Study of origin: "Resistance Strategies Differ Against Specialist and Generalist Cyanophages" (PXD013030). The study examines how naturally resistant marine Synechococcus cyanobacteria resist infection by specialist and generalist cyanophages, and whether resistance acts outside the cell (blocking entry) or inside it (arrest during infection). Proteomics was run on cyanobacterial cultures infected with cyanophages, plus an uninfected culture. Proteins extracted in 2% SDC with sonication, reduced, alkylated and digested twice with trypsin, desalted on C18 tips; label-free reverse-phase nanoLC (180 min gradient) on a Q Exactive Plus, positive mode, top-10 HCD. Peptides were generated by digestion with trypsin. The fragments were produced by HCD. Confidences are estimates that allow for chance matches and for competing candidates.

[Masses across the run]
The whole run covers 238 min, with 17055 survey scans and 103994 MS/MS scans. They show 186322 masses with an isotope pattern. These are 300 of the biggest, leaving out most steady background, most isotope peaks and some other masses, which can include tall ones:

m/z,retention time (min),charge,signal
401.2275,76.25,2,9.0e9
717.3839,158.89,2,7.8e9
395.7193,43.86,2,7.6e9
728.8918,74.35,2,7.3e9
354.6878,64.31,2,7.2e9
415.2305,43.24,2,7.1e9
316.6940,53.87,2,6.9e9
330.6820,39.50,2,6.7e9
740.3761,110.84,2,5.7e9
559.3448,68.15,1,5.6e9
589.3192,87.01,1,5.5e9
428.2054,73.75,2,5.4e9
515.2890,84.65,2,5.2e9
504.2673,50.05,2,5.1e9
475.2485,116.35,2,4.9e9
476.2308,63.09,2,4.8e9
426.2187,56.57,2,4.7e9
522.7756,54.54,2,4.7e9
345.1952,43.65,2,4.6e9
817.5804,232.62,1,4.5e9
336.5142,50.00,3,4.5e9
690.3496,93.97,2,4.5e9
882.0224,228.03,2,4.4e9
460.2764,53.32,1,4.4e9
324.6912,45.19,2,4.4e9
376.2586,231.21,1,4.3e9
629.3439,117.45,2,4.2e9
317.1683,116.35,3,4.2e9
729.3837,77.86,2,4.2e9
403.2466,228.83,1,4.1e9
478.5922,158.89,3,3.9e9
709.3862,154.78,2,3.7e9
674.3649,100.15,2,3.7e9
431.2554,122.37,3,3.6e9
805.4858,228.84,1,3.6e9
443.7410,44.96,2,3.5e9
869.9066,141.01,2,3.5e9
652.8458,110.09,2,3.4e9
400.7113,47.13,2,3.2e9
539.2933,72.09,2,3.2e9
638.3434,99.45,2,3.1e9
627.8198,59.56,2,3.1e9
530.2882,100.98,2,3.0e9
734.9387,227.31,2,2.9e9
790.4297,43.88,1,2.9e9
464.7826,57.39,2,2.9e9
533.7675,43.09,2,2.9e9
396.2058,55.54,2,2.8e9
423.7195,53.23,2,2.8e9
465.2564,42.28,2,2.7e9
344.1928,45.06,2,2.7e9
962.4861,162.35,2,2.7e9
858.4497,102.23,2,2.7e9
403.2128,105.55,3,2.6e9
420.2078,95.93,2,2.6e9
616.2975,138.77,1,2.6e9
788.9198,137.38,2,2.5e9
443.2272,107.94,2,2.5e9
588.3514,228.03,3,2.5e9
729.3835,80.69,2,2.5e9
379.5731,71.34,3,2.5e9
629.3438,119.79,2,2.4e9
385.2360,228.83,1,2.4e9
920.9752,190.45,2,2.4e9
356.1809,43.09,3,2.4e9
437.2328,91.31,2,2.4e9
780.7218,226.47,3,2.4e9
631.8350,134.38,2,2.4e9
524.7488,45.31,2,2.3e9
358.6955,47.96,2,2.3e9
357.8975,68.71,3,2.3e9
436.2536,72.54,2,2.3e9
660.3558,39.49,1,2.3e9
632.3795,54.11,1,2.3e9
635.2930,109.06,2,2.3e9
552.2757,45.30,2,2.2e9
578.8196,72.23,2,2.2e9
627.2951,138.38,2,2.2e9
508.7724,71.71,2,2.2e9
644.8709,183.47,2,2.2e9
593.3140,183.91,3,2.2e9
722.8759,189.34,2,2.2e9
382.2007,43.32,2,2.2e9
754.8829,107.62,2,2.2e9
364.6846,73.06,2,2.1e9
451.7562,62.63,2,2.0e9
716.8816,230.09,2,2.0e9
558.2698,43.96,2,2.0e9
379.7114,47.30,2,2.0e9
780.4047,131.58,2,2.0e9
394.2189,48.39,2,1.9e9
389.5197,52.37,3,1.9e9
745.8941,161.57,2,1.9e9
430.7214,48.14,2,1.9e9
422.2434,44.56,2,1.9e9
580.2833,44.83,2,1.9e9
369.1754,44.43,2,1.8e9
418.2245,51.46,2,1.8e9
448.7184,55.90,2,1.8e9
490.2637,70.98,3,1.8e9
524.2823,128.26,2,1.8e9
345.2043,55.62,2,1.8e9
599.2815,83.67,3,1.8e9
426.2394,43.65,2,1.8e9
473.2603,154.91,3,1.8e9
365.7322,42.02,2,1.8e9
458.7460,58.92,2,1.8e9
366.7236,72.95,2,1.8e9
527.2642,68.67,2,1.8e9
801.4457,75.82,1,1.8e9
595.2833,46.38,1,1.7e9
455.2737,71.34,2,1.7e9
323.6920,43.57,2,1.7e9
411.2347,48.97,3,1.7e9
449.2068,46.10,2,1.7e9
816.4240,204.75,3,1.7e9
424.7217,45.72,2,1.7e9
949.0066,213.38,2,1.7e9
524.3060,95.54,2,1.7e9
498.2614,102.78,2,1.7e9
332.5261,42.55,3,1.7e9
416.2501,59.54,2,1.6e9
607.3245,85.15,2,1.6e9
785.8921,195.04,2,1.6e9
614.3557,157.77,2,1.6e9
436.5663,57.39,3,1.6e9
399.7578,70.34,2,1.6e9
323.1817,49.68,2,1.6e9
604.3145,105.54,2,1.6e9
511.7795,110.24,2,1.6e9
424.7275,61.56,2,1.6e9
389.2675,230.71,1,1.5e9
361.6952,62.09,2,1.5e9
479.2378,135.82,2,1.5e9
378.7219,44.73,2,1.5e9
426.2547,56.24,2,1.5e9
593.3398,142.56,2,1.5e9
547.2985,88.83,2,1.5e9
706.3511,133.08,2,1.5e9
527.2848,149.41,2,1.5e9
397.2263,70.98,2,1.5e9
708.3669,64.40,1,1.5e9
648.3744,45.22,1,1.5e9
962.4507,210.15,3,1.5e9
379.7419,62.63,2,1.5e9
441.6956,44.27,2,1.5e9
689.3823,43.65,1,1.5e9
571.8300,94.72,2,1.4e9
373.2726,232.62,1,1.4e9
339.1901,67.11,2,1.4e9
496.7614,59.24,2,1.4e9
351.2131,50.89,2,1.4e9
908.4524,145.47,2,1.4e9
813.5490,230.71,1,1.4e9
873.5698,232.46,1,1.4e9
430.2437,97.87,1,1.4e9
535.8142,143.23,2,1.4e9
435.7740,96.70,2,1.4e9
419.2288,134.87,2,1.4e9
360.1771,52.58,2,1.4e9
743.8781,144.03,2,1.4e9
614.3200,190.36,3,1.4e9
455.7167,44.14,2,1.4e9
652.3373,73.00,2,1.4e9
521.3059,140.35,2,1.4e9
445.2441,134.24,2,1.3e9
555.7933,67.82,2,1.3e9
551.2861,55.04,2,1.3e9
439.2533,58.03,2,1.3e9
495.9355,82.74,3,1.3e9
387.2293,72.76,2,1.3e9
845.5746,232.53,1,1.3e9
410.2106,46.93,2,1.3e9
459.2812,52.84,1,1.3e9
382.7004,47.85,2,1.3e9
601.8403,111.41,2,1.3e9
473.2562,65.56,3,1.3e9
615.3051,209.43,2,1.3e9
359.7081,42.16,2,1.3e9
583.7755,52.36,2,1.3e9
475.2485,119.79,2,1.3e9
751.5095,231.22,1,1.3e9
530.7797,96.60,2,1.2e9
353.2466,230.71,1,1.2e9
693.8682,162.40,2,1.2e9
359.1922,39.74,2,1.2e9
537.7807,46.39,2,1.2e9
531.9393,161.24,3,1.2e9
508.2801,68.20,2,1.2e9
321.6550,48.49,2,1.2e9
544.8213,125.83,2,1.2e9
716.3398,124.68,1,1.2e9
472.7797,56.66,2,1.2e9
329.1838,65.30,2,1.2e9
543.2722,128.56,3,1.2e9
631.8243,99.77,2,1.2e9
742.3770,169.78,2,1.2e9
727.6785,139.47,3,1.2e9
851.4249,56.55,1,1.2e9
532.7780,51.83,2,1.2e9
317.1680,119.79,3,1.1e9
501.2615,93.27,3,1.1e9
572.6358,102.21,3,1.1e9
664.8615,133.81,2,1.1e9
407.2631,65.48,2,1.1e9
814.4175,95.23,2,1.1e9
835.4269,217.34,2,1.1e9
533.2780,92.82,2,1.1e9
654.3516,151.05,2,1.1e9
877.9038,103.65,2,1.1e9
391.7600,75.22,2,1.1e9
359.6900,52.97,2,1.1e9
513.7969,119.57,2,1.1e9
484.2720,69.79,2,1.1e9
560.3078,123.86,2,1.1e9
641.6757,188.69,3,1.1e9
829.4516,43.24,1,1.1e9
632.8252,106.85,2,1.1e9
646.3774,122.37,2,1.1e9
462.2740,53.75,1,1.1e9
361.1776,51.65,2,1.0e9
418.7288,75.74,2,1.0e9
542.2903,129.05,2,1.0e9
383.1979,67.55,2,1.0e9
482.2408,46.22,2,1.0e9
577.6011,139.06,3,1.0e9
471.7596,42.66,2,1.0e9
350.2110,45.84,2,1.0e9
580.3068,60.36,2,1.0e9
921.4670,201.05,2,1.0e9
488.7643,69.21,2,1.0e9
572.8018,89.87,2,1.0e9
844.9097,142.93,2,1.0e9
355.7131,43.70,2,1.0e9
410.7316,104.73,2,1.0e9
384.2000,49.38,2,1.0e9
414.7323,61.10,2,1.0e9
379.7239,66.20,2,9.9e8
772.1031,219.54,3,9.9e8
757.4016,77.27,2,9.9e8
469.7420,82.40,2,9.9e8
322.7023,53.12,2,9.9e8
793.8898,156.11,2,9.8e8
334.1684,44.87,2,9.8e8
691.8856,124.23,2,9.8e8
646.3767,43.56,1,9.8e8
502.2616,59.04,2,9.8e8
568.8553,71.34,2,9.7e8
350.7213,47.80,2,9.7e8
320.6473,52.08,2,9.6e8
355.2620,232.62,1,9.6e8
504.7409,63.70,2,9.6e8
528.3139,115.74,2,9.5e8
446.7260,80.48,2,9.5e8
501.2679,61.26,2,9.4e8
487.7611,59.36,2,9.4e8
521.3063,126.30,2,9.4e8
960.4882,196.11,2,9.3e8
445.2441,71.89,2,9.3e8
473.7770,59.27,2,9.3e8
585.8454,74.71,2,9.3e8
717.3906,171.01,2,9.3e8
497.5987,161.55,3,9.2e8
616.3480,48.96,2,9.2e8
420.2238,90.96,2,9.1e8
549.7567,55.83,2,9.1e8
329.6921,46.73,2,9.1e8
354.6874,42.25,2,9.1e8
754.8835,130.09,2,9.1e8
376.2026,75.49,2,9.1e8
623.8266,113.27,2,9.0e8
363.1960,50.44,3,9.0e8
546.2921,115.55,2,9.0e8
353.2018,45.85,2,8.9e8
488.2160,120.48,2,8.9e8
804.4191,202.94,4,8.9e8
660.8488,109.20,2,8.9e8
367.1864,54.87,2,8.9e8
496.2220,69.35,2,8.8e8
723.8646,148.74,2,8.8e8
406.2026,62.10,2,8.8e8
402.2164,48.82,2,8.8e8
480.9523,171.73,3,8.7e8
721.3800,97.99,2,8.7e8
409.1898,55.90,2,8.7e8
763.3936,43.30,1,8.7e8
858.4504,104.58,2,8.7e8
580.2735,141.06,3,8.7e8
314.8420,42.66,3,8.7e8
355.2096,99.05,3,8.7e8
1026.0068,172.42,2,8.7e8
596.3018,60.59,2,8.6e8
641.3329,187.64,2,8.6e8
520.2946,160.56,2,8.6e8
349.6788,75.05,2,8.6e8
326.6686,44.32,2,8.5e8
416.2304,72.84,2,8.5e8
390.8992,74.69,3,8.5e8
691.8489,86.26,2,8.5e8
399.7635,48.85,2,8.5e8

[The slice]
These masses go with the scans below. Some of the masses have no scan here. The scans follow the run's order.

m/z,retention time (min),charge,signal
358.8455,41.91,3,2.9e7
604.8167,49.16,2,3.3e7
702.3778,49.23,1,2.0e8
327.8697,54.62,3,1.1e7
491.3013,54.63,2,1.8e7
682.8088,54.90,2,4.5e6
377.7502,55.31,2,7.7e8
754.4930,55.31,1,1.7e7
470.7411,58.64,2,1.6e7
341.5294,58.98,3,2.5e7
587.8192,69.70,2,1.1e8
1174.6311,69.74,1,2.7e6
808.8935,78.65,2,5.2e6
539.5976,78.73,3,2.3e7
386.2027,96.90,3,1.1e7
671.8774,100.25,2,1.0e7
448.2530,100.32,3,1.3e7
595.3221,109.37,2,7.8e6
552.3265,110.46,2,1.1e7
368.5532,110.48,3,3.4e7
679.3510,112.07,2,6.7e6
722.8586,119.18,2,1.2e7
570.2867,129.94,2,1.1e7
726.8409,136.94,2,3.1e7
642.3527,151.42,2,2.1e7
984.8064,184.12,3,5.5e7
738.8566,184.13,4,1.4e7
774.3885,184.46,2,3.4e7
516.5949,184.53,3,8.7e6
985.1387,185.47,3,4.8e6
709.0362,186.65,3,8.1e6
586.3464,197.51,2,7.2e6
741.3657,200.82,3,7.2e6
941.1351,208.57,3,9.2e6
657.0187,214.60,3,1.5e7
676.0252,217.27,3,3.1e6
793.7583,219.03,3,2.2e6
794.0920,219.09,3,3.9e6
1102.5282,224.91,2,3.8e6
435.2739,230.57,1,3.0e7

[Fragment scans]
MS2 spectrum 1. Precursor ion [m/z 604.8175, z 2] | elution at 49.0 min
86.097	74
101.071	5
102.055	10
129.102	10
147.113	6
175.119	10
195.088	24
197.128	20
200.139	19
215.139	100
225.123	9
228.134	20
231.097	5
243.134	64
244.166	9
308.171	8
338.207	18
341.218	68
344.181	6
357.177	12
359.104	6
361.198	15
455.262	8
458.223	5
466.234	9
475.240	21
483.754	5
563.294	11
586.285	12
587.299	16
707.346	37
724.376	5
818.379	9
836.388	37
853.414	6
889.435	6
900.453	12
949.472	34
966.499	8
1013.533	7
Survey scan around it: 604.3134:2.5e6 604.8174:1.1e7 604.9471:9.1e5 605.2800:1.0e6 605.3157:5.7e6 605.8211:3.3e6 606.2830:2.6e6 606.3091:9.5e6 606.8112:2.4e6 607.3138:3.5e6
Assignments:
175.119: y1
586.285: y5
900.453: y8
1013.533: y9
195.088: b2
308.171: b3
86.097: immonium L/I
101.071: immonium Q
102.055: immonium E
Match: GHISVQPQGER at M+1
ID confidence: about even
Other possibilities: none

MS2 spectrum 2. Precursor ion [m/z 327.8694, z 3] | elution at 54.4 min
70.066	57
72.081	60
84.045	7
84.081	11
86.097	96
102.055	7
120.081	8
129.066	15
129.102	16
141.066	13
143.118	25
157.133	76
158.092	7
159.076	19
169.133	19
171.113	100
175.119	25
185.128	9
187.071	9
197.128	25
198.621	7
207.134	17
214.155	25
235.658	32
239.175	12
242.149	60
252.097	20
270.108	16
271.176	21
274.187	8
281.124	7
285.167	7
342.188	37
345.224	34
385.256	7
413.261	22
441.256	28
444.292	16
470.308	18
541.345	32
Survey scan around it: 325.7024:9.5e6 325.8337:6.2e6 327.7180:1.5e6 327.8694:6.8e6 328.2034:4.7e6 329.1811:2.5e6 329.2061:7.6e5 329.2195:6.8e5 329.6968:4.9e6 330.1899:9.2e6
Assignments:
175.119: y1
274.187: y2
345.224: y3
444.292: y4
541.345: y5
271.176: y5²⁺
285.167: b2
342.188: b3
441.256: b4
158.092: y1-NH3
413.261: a4
70.066: immonium P
72.081: immonium V
84.045: immonium Q-NH3
Match: RQGVPVAVR
ID confidence: almost certain
Other possibilities: none

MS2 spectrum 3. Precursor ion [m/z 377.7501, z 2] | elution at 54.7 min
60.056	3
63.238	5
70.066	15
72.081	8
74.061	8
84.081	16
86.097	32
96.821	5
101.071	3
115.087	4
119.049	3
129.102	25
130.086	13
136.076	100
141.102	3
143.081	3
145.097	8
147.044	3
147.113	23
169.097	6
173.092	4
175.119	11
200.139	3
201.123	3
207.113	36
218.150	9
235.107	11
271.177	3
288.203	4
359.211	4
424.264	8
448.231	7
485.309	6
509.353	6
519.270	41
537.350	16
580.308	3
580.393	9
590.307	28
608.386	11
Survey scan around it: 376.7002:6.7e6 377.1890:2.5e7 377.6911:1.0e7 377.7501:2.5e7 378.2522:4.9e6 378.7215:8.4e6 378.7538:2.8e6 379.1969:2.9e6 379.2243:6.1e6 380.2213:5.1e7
Assignments:
147.113: y1
218.150: y2
485.309: y5
424.264: b4
537.350: b5
608.386: b6
129.102: y1-H2O
130.086: y1-NH3
200.139: y2-H2O
201.123: y2-NH3
509.353: a5
580.393: a6
70.066: immonium P
84.081: immonium K-NH3
86.097: immonium L/I
Match: RLPGLAK
ID confidence: almost certain
Other possibilities: none

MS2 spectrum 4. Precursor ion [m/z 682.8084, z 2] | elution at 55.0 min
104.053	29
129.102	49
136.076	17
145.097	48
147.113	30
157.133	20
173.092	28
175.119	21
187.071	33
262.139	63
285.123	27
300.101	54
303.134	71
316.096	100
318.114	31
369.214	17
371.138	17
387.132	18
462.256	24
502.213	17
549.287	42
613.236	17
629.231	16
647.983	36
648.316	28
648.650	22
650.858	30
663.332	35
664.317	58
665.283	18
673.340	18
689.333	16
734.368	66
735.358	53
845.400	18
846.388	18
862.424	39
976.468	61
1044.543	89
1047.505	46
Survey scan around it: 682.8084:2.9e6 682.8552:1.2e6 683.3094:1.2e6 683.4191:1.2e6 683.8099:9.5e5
Assignments:
147.113: y1
262.139: y2
462.256: y4
549.287: y5
663.332: y6
734.368: y7
862.424: y8
976.468: y9
1047.505: y10
187.071: b2
318.114: b3
129.102: y1-H2O
845.400: y8-NH3
300.101: b3-H2O
371.138: b4-H2O
613.236: b6-H2O
104.053: immonium M
Match: Q[Deamidated]GMANQANSSIDK
ID confidence: almost certain
Other possibilities: none

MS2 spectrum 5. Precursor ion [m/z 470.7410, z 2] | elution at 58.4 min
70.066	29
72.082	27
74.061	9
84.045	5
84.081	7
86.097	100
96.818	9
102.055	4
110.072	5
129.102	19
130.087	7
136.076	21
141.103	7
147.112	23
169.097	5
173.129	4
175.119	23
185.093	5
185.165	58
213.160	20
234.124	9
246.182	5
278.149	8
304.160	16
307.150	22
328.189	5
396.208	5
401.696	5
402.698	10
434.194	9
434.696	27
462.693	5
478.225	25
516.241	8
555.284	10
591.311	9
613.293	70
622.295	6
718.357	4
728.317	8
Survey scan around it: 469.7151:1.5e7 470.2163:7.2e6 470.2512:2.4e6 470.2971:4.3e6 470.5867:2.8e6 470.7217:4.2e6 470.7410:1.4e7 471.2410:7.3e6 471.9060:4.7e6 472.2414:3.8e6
Assignments:
175.119: y1
304.160: y2
516.241: y4
613.293: y5
307.150: y5²⁺
728.317: y6
213.160: b2
328.189: b3
185.165: a2
70.066: immonium P
72.082: immonium V
84.045: immonium E-H2O
86.097: immonium L/I
102.055: immonium E
Match: LVDPPDER
ID confidence: almost certain
Other possibilities: none

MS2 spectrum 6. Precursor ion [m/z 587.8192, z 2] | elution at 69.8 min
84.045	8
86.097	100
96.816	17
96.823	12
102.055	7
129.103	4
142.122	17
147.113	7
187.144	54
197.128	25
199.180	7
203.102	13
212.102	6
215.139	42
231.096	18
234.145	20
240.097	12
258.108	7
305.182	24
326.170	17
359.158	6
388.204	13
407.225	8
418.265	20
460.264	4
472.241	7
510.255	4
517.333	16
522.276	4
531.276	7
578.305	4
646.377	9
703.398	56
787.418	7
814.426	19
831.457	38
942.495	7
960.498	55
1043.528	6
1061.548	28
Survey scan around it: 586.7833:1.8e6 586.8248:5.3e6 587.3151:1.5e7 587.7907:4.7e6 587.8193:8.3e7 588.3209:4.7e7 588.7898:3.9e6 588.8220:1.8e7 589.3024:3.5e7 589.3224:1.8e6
Assignments:
147.113: y1
234.145: y2
305.182: y3
418.265: y4
517.333: y5
646.377: y6
703.398: y7
831.457: y8
960.498: y9
1061.548: y10
531.276: y10²⁺
215.139: b2
472.241: b4
129.103: y1-H2O
814.426: y8-NH3
407.225: y8-H2O²⁺
942.495: y9-H2O
1043.528: y10-H2O
522.276: y10-H2O²⁺
197.128: b2-H2O
326.170: b3-H2O
187.144: a2
203.102: int. TE-CO
231.096: int. TE
240.097: int. EQ-H2O
258.108: int. EQ
359.158: int. TEQ
84.045: immonium E-H2O
86.097: immonium L/I
102.055: immonium E
Match: ITEQGEVLASK
ID confidence: almost certain
Other possibilities: none

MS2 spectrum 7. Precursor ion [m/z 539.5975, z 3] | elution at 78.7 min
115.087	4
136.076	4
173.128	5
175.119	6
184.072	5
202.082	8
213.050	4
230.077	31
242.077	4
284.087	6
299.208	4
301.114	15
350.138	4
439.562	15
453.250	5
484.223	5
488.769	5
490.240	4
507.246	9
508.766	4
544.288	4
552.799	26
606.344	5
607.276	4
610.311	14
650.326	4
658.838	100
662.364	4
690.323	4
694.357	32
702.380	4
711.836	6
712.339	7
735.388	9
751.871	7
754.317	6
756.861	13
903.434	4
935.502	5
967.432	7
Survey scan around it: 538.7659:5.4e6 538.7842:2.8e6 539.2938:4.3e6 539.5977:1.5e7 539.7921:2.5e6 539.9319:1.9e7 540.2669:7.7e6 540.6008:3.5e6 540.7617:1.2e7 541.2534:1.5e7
Assignments:
175.119: y1
662.364: y6
453.250: y8²⁺
488.769: y9²⁺
552.799: y10²⁺
610.311: y11²⁺
658.838: y12²⁺
439.562: y12³⁺
694.357: y13²⁺
751.871: y14²⁺
230.077: b2
301.114: b3
544.288: y10-NH3²⁺
650.326: y12-NH3²⁺
213.050: b2-NH3
284.087: b3-NH3
202.082: a2
136.076: immonium Y
Match: NDAPDQASRPYGLGR
ID confidence: almost certain
Other possibilities: none

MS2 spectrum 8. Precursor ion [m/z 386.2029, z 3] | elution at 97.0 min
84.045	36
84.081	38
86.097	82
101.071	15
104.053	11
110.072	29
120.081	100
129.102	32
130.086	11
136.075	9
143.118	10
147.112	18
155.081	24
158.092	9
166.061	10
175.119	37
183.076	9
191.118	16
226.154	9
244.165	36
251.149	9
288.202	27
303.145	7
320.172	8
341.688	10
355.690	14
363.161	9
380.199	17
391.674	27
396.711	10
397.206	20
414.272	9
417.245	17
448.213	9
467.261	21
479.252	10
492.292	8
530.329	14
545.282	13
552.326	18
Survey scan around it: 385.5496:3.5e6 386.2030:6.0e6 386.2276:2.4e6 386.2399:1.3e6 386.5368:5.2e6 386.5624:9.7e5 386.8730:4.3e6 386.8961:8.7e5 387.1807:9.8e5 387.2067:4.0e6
Assignments:
147.112: y1
244.165: y2
414.272: y4
341.688: y6²⁺
479.252: y8²⁺
129.102: y1-H2O
130.086: y1-NH3
226.154: y2-H2O
397.206: y7-NH3²⁺
183.076: b2-NH3
363.161: b6-H2O²⁺
391.674: b7-H2O²⁺
448.213: b8-H2O²⁺
101.071: a1
380.199: parent-H2O³⁺
84.045: immonium Q-NH3
84.081: immonium K-NH3
86.097: immonium L/I
104.053: immonium M
110.072: immonium H
120.081: immonium F
Match: QAFQMHGIPK
ID confidence: almost certain
Other possibilities: none

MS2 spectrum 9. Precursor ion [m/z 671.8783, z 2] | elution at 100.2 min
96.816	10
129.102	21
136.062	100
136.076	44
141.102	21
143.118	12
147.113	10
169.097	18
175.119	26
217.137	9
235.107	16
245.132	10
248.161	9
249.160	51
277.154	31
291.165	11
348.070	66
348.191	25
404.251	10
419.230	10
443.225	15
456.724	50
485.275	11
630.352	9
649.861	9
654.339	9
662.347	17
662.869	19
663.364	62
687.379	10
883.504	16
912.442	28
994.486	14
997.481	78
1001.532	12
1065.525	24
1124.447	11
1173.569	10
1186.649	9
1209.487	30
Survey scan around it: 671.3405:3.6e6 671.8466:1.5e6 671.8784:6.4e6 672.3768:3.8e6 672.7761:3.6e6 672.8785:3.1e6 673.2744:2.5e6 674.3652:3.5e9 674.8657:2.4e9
Assignments:
175.119: y1
630.352: y6
1186.649: y11
883.504: b8
443.225: y4-NH3
348.191: b6-H2O²⁺
662.869: parent-H2O²⁺
663.364: parent-NH3²⁺
Match: RNSILEAVPTSR
ID confidence: highly likely
Other possibilities: none
Further peaks fit a co-eluting peptide: YLASM[Oxidation]EGAVLSGK (2+, m/z 671.34): y1 147.113, b2 277.154, y3 291.165, y4 404.251, y10 994.486, y11 1065.525

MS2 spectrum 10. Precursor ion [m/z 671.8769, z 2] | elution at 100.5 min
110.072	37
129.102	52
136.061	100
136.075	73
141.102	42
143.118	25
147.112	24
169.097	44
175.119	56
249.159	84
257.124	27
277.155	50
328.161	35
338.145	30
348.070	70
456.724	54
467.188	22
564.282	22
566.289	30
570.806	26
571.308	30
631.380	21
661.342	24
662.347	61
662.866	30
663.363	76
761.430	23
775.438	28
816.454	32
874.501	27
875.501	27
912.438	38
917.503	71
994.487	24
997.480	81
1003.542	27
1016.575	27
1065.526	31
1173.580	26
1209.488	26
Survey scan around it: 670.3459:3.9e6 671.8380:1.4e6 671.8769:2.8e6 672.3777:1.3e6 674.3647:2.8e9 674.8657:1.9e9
Assignments:
175.119: y1
662.866: parent-H2O²⁺
663.363: parent-NH3²⁺
Match: RNSILEAVPTSR
ID confidence: about even
Other possibilities: none

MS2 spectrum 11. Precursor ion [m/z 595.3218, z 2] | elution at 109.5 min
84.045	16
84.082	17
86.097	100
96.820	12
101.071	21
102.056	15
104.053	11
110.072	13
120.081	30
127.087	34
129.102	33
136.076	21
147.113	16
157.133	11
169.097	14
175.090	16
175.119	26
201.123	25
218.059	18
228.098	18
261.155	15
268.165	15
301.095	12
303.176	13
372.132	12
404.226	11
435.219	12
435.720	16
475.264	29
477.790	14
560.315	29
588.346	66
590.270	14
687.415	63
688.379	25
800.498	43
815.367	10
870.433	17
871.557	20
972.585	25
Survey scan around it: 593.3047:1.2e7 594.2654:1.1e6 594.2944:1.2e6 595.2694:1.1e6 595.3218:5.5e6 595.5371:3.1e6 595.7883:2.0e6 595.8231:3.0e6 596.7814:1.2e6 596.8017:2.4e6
Assignments:
175.119: y1
303.176: y3
404.226: y4
475.264: y5
588.346: y6
687.415: y7
800.498: y8
972.585: y10
218.059: b2
477.790: y10-H2O²⁺
301.095: b3-H2O
372.132: b4-H2O
86.097: immonium L/I
Match: GC[Carbamidomethyl]TALVIATGAR
ID confidence: almost certain
Other possibilities: none

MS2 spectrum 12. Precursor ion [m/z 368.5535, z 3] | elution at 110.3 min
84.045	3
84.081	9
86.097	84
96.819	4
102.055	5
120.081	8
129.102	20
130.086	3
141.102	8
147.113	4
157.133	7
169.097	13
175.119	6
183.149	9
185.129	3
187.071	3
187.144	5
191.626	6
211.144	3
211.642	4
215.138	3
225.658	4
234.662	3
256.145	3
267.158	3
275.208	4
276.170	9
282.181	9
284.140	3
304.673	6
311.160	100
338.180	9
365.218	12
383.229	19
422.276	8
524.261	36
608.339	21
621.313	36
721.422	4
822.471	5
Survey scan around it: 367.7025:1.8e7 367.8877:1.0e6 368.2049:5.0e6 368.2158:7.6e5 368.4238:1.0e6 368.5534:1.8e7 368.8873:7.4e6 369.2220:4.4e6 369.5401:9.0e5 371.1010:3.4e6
Assignments:
147.113: y1
275.208: y2
422.276: y3
211.642: y3²⁺
608.339: y5
304.673: y5²⁺
721.422: y6
822.471: y7
169.097: b2
282.181: b3
383.229: b4
129.102: y1-H2O
130.086: y1-NH3
267.158: y4-H2O²⁺
365.218: b4-H2O
141.102: a2
157.133: int. AL-CO
185.129: int. AL
187.071: int. GE
187.144: int. LT-CO
215.138: int. LT
276.170: int. FK
84.045: immonium E-H2O
84.081: immonium K-NH3
86.097: immonium L/I
102.055: immonium E
120.081: immonium F
Match: PALTIGEFKK
ID confidence: almost certain
Other possibilities: none

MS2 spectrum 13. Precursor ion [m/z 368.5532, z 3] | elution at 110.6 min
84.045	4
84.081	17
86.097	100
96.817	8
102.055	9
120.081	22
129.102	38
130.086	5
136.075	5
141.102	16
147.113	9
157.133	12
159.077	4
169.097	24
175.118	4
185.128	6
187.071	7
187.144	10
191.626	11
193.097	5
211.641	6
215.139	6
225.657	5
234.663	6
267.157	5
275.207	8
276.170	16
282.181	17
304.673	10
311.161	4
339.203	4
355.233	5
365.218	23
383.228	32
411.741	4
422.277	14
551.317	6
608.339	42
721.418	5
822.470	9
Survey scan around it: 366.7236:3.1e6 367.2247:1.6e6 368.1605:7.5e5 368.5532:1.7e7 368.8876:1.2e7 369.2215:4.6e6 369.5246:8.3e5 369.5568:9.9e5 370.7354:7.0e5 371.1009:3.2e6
The same precursor as scan 12 and at about the same time. Recurring here: that scan's y1, y2, y3, y3²⁺, y5, y5²⁺, y6 and y7.
Assignments:
147.113: y1
275.207: y2
422.277: y3
211.641: y3²⁺
551.317: y4
608.339: y5
304.673: y5²⁺
721.418: y6
822.470: y7
411.741: y7²⁺
169.097: b2
282.181: b3
383.228: b4
129.102: y1-H2O
130.086: y1-NH3
267.157: y4-H2O²⁺
365.218: b4-H2O
141.102: a2
355.233: a4
157.133: int. AL-CO
159.077: int. GE-CO
185.128: int. AL
187.071: int. GE
187.144: int. LT-CO
215.139: int. LT
276.170: int. FK
84.045: immonium E-H2O
84.081: immonium K-NH3
86.097: immonium L/I
102.055: immonium E
120.081: immonium F
Match: PALTIGEFKK
ID confidence: almost certain
Other possibilities: none

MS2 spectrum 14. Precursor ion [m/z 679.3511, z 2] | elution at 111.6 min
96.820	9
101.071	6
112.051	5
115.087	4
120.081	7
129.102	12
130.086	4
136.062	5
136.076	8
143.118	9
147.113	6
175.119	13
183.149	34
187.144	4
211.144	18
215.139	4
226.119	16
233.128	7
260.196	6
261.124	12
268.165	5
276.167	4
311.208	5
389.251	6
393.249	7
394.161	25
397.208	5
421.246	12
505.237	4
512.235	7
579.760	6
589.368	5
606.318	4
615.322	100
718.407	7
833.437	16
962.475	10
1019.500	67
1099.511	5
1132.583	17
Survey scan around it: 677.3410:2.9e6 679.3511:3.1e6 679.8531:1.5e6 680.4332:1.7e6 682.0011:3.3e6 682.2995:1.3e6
Assignments:
175.119: y1
276.167: y2
389.251: y3
589.368: y5
718.407: y6
833.437: y7
962.475: y8
1019.500: y9
1132.583: y10
615.322: y11²⁺
226.119: b3
606.318: y11-H2O²⁺
101.071: a2
183.149: int. PL-CO
187.144: int. LT-CO
211.144: int. PL
215.139: int. LT
268.165: int. PLG
397.208: int. PLGE
512.235: int. PLGED
Match: GAPLGEDETVLTR
ID confidence: almost certain
Other possibilities: none

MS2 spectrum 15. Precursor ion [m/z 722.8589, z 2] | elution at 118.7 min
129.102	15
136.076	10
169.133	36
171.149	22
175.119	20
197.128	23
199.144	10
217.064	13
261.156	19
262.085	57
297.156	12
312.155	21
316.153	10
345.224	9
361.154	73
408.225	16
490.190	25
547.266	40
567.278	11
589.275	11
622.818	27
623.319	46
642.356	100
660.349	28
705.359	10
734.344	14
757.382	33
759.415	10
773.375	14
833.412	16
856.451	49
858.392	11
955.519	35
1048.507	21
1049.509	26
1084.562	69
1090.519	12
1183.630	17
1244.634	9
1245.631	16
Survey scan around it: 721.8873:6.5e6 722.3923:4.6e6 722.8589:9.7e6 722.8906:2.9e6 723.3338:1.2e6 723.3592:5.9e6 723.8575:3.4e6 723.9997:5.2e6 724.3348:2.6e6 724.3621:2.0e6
Assignments:
175.119: y1
345.224: y3
642.356: y6
757.382: y7
856.451: y8
955.519: y9
1084.562: y10
1183.630: y11
262.085: b2
361.154: b3
297.156: b3-CH4SO
312.155: int. VDP
Match: M[Oxidation]NVEVVDPAEGIR
ID confidence: almost certain
Other possibilities: none
Further peaks fit a co-eluting peptide: VVPVDSSVLGPM[Oxidation]AR (2+, m/z 721.89): b2 199.144, y5 547.266, y6 660.349, y7 759.415, y10 1048.507, y12 1244.634

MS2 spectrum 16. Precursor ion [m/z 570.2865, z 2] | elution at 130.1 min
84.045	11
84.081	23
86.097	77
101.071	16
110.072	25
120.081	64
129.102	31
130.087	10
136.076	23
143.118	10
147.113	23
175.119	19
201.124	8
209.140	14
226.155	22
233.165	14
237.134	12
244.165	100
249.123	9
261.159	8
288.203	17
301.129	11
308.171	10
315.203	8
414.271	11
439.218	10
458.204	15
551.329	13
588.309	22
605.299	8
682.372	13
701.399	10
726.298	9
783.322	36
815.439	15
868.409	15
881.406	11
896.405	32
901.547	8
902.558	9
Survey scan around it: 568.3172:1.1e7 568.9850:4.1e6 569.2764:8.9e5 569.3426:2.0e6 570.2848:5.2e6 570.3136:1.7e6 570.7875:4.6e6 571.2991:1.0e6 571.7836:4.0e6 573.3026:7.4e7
Against scan 8, this peptide measures about 17.03 Da lighter. Recurring here: scan 8's y1, y2 and y4.
Assignments:
147.113: y1
244.165: y2
414.271: y4
551.329: y5
682.372: y6
458.204: b4
726.298: b6
783.322: b7
896.405: b8
129.102: y1-H2O
130.087: y1-NH3
226.155: y2-H2O
84.045: a1
868.409: a8
308.171: int. HGI
84.081: immonium K-NH3
86.097: immonium L/I
101.071: immonium Q
110.072: immonium H
120.081: immonium F
Match: [Gln->pyro-Glu]-QAFQMHGIPK
ID confidence: almost certain
Other possibilities: none

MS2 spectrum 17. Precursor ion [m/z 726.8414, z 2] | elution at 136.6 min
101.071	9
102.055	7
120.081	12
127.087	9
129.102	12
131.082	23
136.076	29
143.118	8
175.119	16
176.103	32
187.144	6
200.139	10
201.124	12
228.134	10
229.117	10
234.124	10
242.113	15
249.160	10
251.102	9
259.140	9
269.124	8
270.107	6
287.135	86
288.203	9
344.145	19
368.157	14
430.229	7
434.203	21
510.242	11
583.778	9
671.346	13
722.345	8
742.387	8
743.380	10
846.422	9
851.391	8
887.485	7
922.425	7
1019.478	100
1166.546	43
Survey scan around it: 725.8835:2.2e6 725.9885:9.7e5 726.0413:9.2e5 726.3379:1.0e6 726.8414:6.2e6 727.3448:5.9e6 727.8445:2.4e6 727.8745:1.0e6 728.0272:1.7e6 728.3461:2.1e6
Assignments:
175.119: y1
722.345: y6
851.391: y7
922.425: y8
1019.478: y9
510.242: y9²⁺
1166.546: y10
583.778: y10²⁺
287.135: b2
434.203: b3
269.124: b2-H2O
270.107: b2-NH3
131.082: a1
259.140: a2
101.071: immonium Q
102.055: immonium E
120.081: immonium F
Match: [Carbamidomethyl]-TQFPAEAAEFER
ID confidence: about even
Other possibilities: none

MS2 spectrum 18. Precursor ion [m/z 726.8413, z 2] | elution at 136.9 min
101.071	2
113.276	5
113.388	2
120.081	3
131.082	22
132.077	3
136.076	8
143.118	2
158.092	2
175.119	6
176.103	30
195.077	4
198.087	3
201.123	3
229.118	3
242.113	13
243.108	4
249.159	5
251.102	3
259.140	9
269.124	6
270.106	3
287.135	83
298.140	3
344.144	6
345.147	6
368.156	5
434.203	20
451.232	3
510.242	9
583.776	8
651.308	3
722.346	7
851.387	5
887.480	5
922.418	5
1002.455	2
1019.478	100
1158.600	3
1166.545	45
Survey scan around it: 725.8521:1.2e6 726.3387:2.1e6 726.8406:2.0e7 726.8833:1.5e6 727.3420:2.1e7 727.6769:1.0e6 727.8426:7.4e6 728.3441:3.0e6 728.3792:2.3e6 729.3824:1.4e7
Assignments:
175.119: y1
451.232: y3
651.308: y5
722.346: y6
851.387: y7
922.418: y8
1019.478: y9
510.242: y9²⁺
1166.545: y10
583.776: y10²⁺
287.135: b2
434.203: b3
1002.455: b9
158.092: y1-NH3
269.124: b2-H2O
270.106: b2-NH3
131.082: a1
259.140: a2
298.140: int. PAE
101.071: immonium Q
120.081: immonium F
Match: [Carbamidomethyl]-TQFPAEAAEFER
ID confidence: about even
Other possibilities: none

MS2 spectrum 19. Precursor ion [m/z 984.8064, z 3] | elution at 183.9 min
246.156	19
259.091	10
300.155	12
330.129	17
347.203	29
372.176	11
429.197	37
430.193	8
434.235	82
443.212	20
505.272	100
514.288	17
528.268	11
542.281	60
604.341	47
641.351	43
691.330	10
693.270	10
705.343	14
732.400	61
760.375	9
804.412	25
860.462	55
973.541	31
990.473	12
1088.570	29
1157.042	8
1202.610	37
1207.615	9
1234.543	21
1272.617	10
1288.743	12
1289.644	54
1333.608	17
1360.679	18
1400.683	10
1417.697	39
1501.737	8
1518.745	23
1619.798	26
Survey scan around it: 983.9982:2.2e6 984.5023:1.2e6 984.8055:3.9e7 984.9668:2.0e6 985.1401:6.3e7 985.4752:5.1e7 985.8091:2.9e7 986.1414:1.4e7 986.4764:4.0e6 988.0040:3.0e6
Assignments:
246.156: y2
347.203: y3
434.235: y4
505.272: y5
604.341: y6
732.400: y7
860.462: y8
973.541: y9
1088.570: y10
1202.610: y11
1289.644: y12
1360.679: y13
1417.697: y14
1518.745: y15
1619.798: y16
300.155: b3
429.197: b4
542.281: b5
641.351: b6
804.412: b7
990.473: b9
1234.543: b11
1333.608: b12
1272.617: y12-NH3
1400.683: y14-NH3
514.288: a5
259.091: int. EE
330.129: int. AEE
372.176: int. EEI
430.193: int. SNDL
443.212: int. AEEI
Match: VAEEIVYGEDEVTTGASNDLQQVASTAR
ID confidence: almost certain
Other possibilities: none

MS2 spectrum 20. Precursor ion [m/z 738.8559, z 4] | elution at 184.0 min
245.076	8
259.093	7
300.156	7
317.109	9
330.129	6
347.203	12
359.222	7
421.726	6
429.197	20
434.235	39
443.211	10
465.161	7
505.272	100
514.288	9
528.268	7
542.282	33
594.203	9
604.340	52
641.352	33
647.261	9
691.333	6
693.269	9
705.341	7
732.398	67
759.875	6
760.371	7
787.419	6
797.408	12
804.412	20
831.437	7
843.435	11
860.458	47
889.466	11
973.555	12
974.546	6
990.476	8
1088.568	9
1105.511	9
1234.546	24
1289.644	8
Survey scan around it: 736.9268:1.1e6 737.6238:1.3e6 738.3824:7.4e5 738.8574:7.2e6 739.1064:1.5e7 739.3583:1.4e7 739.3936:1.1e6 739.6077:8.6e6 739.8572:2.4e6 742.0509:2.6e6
The same neutral mass as scan 19, at another charge and at about the same time. Shared peaks include scan 19's y3, y4, y5, y6, y7, y8, y10 and y12.
Assignments:
347.203: y3
434.235: y4
505.272: y5
604.340: y6
732.398: y7
860.458: y8
1088.568: y10
1289.644: y12
759.875: y15²⁺
300.156: b3
429.197: b4
542.282: b5
641.352: b6
804.412: b7
990.476: b9
1105.511: b10
1234.546: b11
421.726: y8-H2O²⁺
514.288: a5
245.076: int. ED
259.093: int. EE
317.109: int. SND
330.129: int. AEE
443.211: int. AEEI
465.161: int. YGED
760.371: y15²⁺ M+1
Match: VAEEIVYGEDEVTTGASNDLQQVASTAR
ID confidence: almost certain
Other possibilities: none

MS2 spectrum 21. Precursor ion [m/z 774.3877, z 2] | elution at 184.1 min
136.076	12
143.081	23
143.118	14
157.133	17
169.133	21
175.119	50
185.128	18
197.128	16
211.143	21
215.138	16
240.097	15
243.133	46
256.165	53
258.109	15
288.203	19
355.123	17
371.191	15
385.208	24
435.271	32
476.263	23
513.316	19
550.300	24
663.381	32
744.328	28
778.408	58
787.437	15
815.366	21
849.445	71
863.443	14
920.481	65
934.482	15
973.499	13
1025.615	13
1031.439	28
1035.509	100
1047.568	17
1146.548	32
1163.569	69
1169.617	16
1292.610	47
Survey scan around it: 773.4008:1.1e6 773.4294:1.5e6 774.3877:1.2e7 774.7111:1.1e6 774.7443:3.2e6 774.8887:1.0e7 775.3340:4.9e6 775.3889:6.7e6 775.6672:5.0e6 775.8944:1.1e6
Assignments:
175.119: y1
288.203: y2
435.271: y3
550.300: y4
663.381: y5
778.408: y6
849.445: y7
920.481: y8
1035.509: y9
1163.569: y10
1292.610: y11
143.081: b2
256.165: b3
385.208: b4
1146.548: y10-NH3
157.133: int. AL-CO
185.128: int. AL
215.138: int. LE-CO
240.097: int. EQ-H2O
243.133: int. LE
258.109: int. EQ
371.191: int. LEQ
Match: AALEQDAADLDFLR
ID confidence: almost certain
Other possibilities: none

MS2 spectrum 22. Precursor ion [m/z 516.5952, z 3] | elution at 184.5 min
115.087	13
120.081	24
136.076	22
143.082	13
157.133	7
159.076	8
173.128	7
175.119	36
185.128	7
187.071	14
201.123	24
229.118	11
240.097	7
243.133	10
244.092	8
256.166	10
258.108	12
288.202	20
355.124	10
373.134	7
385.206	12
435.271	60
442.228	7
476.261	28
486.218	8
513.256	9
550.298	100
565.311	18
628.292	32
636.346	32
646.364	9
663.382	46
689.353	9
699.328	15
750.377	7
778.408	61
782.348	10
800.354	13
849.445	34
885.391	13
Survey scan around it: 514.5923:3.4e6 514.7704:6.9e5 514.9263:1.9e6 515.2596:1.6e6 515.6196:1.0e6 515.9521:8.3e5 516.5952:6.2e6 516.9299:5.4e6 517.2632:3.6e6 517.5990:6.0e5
The same neutral mass as scan 21, at another charge and at about the same time. Shared peaks include scan 21's b4, y1, y2, y3, y4, y5, y6 and y7.
Assignments:
175.119: y1
288.202: y2
435.271: y3
550.298: y4
663.382: y5
778.408: y6
849.445: y7
143.082: b2
256.166: b3
385.206: b4
628.292: b6
699.328: b7
885.391: b9
115.087: a2
157.133: int. AL-CO
159.076: int. DA-CO
185.128: int. AL
187.071: int. DA
201.123: int. DL-CO
229.118: int. DL
240.097: int. EQ-H2O
243.133: int. LE
244.092: int. QD
258.108: int. EQ
355.124: int. EQD-H2O
373.134: int. EQD
442.228: int. ALEQ
486.218: int. LEQD
120.081: immonium F
Match: AALEQDAADLDFLR
ID confidence: almost certain
Other possibilities: none

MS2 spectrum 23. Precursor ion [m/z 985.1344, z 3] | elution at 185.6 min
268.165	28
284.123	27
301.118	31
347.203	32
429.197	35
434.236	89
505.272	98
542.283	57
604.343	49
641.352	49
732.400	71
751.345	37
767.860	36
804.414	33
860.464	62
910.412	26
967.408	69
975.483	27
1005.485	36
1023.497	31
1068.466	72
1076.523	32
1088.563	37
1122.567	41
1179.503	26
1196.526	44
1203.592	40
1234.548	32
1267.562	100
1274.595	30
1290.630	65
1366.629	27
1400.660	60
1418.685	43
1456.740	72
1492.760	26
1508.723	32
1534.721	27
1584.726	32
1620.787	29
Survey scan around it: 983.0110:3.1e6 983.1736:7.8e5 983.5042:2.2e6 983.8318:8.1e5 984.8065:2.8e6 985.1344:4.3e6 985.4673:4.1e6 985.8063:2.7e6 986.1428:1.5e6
Relative to scan 19, this peptide measures about 0.98 Da heavier. The peaks in common include that scan's b11, y3, y4, y5, y6, y7, y8 and y10. Moved by the same mass: scan 19's y11 to 1203.592, y12 to 1290.630, y14 to 1418.685, y16 to 1620.787.
Assignments:
347.203: y3
434.236: y4
505.272: y5
604.343: y6
732.400: y7
860.464: y8
1088.563: y10
1203.592: y11
1290.630: y12
1418.685: y14
1620.787: y16
429.197: b4
542.283: b5
641.352: b6
804.414: b7
1234.548: b11
1400.660: y14-H2O
Match: VAEEIVYGEDEVTTGASN[Deamidated]DLQQVASTAR
ID confidence: almost certain
Other possibilities: none

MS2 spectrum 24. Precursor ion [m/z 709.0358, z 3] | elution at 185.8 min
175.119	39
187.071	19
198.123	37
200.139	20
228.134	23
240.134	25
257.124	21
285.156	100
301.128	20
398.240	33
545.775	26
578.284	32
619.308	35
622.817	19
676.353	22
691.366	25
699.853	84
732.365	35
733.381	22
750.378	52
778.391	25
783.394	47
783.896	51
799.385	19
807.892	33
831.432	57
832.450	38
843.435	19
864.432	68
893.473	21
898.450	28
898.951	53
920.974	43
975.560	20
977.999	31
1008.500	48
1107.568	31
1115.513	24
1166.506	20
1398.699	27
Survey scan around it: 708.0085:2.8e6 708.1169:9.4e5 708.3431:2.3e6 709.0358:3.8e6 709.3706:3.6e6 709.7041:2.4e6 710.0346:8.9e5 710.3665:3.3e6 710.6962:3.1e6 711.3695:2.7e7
Assignments:
175.119: y1
893.473: y7
1008.500: y8
1107.568: y9
622.817: y10²⁺
1398.699: y12
699.853: y12²⁺
750.378: y13²⁺
807.892: y14²⁺
864.432: y15²⁺
920.974: y16²⁺
977.999: y17²⁺
285.156: b2
398.240: b3
545.775: y9-NH3²⁺
799.385: y14-NH3²⁺
732.365: b13-NH3²⁺
200.139: int. NI-CO
228.134: int. NI
Match: [Carbamidomethyl]-INIIDTPGHVDFTIEVER
ID confidence: more likely than not
Other possibilities: none

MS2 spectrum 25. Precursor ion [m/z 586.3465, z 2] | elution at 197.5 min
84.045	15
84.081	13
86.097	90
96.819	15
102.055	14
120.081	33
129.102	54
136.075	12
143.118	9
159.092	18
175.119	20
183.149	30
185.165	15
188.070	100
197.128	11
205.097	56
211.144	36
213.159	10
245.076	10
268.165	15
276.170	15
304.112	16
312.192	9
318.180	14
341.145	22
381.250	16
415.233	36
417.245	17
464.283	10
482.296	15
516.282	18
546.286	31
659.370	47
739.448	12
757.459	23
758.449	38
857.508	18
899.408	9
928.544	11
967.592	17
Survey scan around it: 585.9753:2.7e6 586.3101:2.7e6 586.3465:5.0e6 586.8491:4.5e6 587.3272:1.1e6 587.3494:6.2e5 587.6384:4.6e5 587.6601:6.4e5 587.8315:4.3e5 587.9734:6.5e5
Assignments:
205.097: y1
318.180: y2
415.233: y3
516.282: y4
276.170: b2
757.459: b7
967.592: b9
739.448: b7-H2O
268.165: int. PVA
312.192: int. LTP
381.250: int. PVAL
482.296: int. PVALT
84.081: immonium K-NH3
86.097: immonium L/I
120.081: immonium F
159.092: immonium W
Match: FKPVALTPLW
ID confidence: almost certain
Other possibilities: none

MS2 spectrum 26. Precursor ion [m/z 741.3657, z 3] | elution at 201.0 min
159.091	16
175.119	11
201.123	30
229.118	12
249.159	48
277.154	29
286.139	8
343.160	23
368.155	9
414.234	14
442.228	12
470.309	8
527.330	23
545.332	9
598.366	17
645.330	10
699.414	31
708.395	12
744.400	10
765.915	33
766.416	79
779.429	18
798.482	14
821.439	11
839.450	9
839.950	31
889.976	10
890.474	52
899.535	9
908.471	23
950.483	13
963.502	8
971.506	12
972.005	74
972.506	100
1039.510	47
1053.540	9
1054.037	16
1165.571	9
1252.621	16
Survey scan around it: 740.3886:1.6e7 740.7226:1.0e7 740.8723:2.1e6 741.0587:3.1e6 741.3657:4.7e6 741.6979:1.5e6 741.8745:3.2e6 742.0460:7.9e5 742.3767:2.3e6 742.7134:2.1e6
Assignments:
821.439: y7
950.483: y8
1165.571: y10
368.155: b3-NH3
159.091: immonium W
Match: QQQLLGDSWSQEFDGELIK at M+1
ID confidence: about even
Other possibilities: none

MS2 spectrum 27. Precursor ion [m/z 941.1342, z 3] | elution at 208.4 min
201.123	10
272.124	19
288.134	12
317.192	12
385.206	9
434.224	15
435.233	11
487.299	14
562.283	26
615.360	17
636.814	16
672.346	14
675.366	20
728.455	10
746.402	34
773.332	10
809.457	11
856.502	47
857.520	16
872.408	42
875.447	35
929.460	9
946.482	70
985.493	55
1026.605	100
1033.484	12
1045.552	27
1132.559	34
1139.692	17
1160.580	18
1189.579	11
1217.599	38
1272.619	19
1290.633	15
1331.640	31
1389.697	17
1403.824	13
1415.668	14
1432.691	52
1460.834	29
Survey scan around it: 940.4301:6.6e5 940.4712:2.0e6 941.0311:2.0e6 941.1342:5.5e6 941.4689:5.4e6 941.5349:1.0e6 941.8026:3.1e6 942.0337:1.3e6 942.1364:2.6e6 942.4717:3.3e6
Assignments:
434.224: y4
562.283: y5
675.366: y6
746.402: y7
875.447: y8
946.482: y9
1045.552: y10
1160.580: y11
1217.599: y12
1331.640: y13
1432.691: y14
872.408: b8
985.493: b9
1132.559: b10
1189.579: b11
1290.633: b12
1389.697: b13
929.460: y9-NH3
1415.668: y14-NH3
1272.619: b12-H2O
636.814: b12-H2O²⁺
201.123: int. TV
272.124: int. GDV
385.206: int. AEAI
Match: KQTGEDNVLFGTVTNGDVAEAIQDATK
ID confidence: almost certain
Other possibilities: none

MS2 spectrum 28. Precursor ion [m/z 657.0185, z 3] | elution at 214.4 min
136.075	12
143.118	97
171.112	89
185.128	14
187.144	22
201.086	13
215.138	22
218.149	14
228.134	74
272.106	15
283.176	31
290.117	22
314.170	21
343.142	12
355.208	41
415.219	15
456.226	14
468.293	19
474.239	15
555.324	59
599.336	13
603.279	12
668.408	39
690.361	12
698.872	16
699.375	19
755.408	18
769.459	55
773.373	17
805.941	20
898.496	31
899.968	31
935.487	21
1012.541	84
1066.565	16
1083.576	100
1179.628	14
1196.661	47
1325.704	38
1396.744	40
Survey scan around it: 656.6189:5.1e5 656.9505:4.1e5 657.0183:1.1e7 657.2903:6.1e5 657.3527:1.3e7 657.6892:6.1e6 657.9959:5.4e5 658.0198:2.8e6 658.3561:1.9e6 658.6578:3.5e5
Assignments:
218.149: y2
355.208: y3
468.293: y4
555.324: y5
668.408: y6
769.459: y7
898.496: y8
1012.541: y9
1083.576: y10
1196.661: y11
1325.704: y12
1396.744: y13
698.872: y13²⁺
755.408: y14²⁺
805.941: y15²⁺
899.968: y17²⁺
935.487: y18²⁺
171.112: b2
228.134: b3
1179.628: y11-NH3
690.361: y13-NH3²⁺
143.118: a2
185.128: int. LA
187.144: int. TL-CO
201.086: int. AE
215.138: int. TL
272.106: int. GMT-H2O
290.117: int. GMT
314.170: int. LAE
415.219: int. TLAE
699.375: y13²⁺ M+1
Match: VAGMTLAELANETLSLHAK
ID confidence: almost certain
Other possibilities: none

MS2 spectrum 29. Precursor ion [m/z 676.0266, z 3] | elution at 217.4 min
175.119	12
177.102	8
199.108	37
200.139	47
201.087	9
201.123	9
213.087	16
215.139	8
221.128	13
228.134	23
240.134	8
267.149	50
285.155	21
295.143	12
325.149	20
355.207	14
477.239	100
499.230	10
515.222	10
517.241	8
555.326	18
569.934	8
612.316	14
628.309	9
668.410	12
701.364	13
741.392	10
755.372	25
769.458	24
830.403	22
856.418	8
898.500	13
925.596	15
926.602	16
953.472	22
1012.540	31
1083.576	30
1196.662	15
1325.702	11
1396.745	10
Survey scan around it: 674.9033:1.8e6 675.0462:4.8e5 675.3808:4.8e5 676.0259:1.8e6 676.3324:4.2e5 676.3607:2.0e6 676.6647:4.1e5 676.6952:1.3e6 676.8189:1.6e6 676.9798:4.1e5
Against scan 28, this peptide measures about 57.02 Da heavier. Recurring here: scan 28's y6, y7, y8, y9, y10, y11, y12 and y13. Shifted by that mass: that scan's b2 to 228.134, b3 to 285.155.
Assignments:
355.207: y3
555.326: y5
668.410: y6
769.458: y7
898.500: y8
1012.540: y9
1083.576: y10
1196.662: y11
1325.702: y12
1396.745: y13
228.134: b2
285.155: b3
517.241: b5
701.364: b7
830.403: b8
201.123: y2-NH3
267.149: b3-H2O
499.230: b5-H2O
612.316: b6-H2O
200.139: a2
201.087: int. AE
215.139: int. TL
Match: [Carbamidomethyl]-VAGMTLAELANETLSLHAK
ID confidence: more likely than not
Other possibilities: none

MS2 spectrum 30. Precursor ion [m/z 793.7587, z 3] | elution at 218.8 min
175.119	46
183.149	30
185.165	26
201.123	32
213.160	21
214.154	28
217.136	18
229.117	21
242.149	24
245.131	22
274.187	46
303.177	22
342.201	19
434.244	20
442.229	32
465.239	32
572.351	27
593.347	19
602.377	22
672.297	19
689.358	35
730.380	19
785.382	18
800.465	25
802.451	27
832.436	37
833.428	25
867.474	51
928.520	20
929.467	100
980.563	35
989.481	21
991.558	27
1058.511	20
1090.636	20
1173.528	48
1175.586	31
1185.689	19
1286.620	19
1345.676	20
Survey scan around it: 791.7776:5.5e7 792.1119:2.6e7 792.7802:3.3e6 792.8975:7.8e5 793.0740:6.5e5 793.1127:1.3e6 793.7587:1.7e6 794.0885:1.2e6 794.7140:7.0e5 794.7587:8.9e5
Assignments:
175.119: y1
274.187: y2
929.467: y8
465.239: y8²⁺
1058.511: y9
1173.528: y10
1286.620: y11
245.131: b2
867.474: b8
980.563: b9
217.136: a2
342.201: int. LLD
Match: MLIQAPNVLLLDEPTNDLDVR
ID confidence: highly likely
Other possibilities: none

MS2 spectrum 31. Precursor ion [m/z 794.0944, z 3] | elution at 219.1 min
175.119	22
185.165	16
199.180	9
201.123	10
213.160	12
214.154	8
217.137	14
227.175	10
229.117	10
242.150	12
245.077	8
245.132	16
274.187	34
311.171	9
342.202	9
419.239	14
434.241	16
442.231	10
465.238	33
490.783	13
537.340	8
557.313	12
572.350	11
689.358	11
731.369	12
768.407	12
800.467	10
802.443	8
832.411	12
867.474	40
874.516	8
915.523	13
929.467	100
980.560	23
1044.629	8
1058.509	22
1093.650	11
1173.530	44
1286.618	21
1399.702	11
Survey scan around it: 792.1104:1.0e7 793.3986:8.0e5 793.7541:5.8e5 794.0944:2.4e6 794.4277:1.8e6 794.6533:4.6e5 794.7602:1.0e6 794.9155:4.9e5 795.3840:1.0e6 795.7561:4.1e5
Assignments:
175.119: y1
274.187: y2
731.369: y6
832.411: y7
929.467: y8
465.238: y8²⁺
1058.509: y9
1173.530: y10
1286.618: y11
1399.702: y12
245.132: b2
557.313: b5
768.407: b7
867.474: b8
980.560: b9
1093.650: b10
217.137: a2
185.165: int. VL-CO
199.180: int. LI-CO
201.123: int. LD-CO
213.160: int. VL
214.154: int. IQ-CO
227.175: int. LI
229.117: int. LD
242.150: int. IQ
245.077: int. DE
311.171: int. PNV
342.202: int. LLD
537.340: int. PNVLL
Match: MLIQAPNVLLLDEPTNDLDVR at M+1
ID confidence: almost certain
Other possibilities: none

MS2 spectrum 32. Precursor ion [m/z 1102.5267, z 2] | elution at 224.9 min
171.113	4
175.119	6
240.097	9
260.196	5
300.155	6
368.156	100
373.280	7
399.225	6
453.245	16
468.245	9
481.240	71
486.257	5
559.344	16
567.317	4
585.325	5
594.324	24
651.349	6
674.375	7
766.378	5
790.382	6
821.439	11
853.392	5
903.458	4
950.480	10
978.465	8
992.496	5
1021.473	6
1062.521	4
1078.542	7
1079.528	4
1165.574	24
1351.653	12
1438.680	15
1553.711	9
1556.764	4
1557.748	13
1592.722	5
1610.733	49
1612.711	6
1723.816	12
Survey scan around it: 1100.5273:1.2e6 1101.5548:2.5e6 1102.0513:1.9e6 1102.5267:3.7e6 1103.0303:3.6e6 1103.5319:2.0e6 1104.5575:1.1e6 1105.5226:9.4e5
Assignments:
260.196: y2
373.280: y3
559.344: y5
674.375: y6
821.439: y7
950.480: y8
1078.542: y9
1165.574: y10
1351.653: y11
1438.680: y12
1553.711: y13
1610.733: y14
1723.816: y15
240.097: b2
368.156: b3
481.240: b4
594.324: b5
651.349: b6
766.378: b7
1592.722: y14-H2O
1021.473: b9-H2O
453.245: a4
171.113: int. LG
300.155: int. GEL
399.225: int. LLGD
Match: [Gln->pyro-Glu]-QQQLLGDSWSQEFDGELIK
ID confidence: almost certain
Other possibilities: none

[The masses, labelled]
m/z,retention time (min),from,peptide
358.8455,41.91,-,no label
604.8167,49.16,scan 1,GHISVQPQGER at M+1 (only a guess)
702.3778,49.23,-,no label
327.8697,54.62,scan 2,RQGVPVAVR
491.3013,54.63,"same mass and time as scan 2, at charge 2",RQGVPVAVR
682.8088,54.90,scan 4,Q[Deamidated]GMANQANSSIDK
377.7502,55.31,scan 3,RLPGLAK
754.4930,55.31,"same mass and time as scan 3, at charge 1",RLPGLAK
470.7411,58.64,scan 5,LVDPPDER
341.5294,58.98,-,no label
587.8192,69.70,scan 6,ITEQGEVLASK
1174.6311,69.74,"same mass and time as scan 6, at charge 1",ITEQGEVLASK
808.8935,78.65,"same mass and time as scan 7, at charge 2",NDAPDQASRPYGLGR
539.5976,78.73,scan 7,NDAPDQASRPYGLGR
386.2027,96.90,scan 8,QAFQMHGIPK
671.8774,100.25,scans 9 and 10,RNSILEAVPTSR
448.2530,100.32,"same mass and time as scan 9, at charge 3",RNSILEAVPTSR
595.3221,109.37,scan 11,GC[Carbamidomethyl]TALVIATGAR
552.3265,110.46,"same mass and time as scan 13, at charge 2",PALTIGEFKK
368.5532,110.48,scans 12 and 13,PALTIGEFKK
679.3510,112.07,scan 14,GAPLGEDETVLTR
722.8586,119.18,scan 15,M[Oxidation]NVEVVDPAEGIR
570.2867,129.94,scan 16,[Gln->pyro-Glu]-QAFQMHGIPK
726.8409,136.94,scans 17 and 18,[Carbamidomethyl]-TQFPAEAAEFER (uncertain)
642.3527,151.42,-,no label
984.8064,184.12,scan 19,VAEEIVYGEDEVTTGASNDLQQVASTAR
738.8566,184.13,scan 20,VAEEIVYGEDEVTTGASNDLQQVASTAR
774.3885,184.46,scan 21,AALEQDAADLDFLR
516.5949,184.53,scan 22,AALEQDAADLDFLR
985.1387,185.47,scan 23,VAEEIVYGEDEVTTGASN[Deamidated]DLQQVASTAR
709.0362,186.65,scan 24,[Carbamidomethyl]-INIIDTPGHVDFTIEVER (uncertain)
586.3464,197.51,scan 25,FKPVALTPLW
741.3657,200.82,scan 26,QQQLLGDSWSQEFDGELIK at M+1 (uncertain)
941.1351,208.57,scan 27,KQTGEDNVLFGTVTNGDVAEAIQDATK
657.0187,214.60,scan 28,VAGMTLAELANETLSLHAK
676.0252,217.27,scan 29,[Carbamidomethyl]-VAGMTLAELANETLSLHAK (uncertain)
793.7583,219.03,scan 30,MLIQAPNVLLLDEPTNDLDVR
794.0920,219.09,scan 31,MLIQAPNVLLLDEPTNDLDVR at M+1
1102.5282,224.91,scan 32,[Gln->pyro-Glu]-QQQLLGDSWSQEFDGELIK
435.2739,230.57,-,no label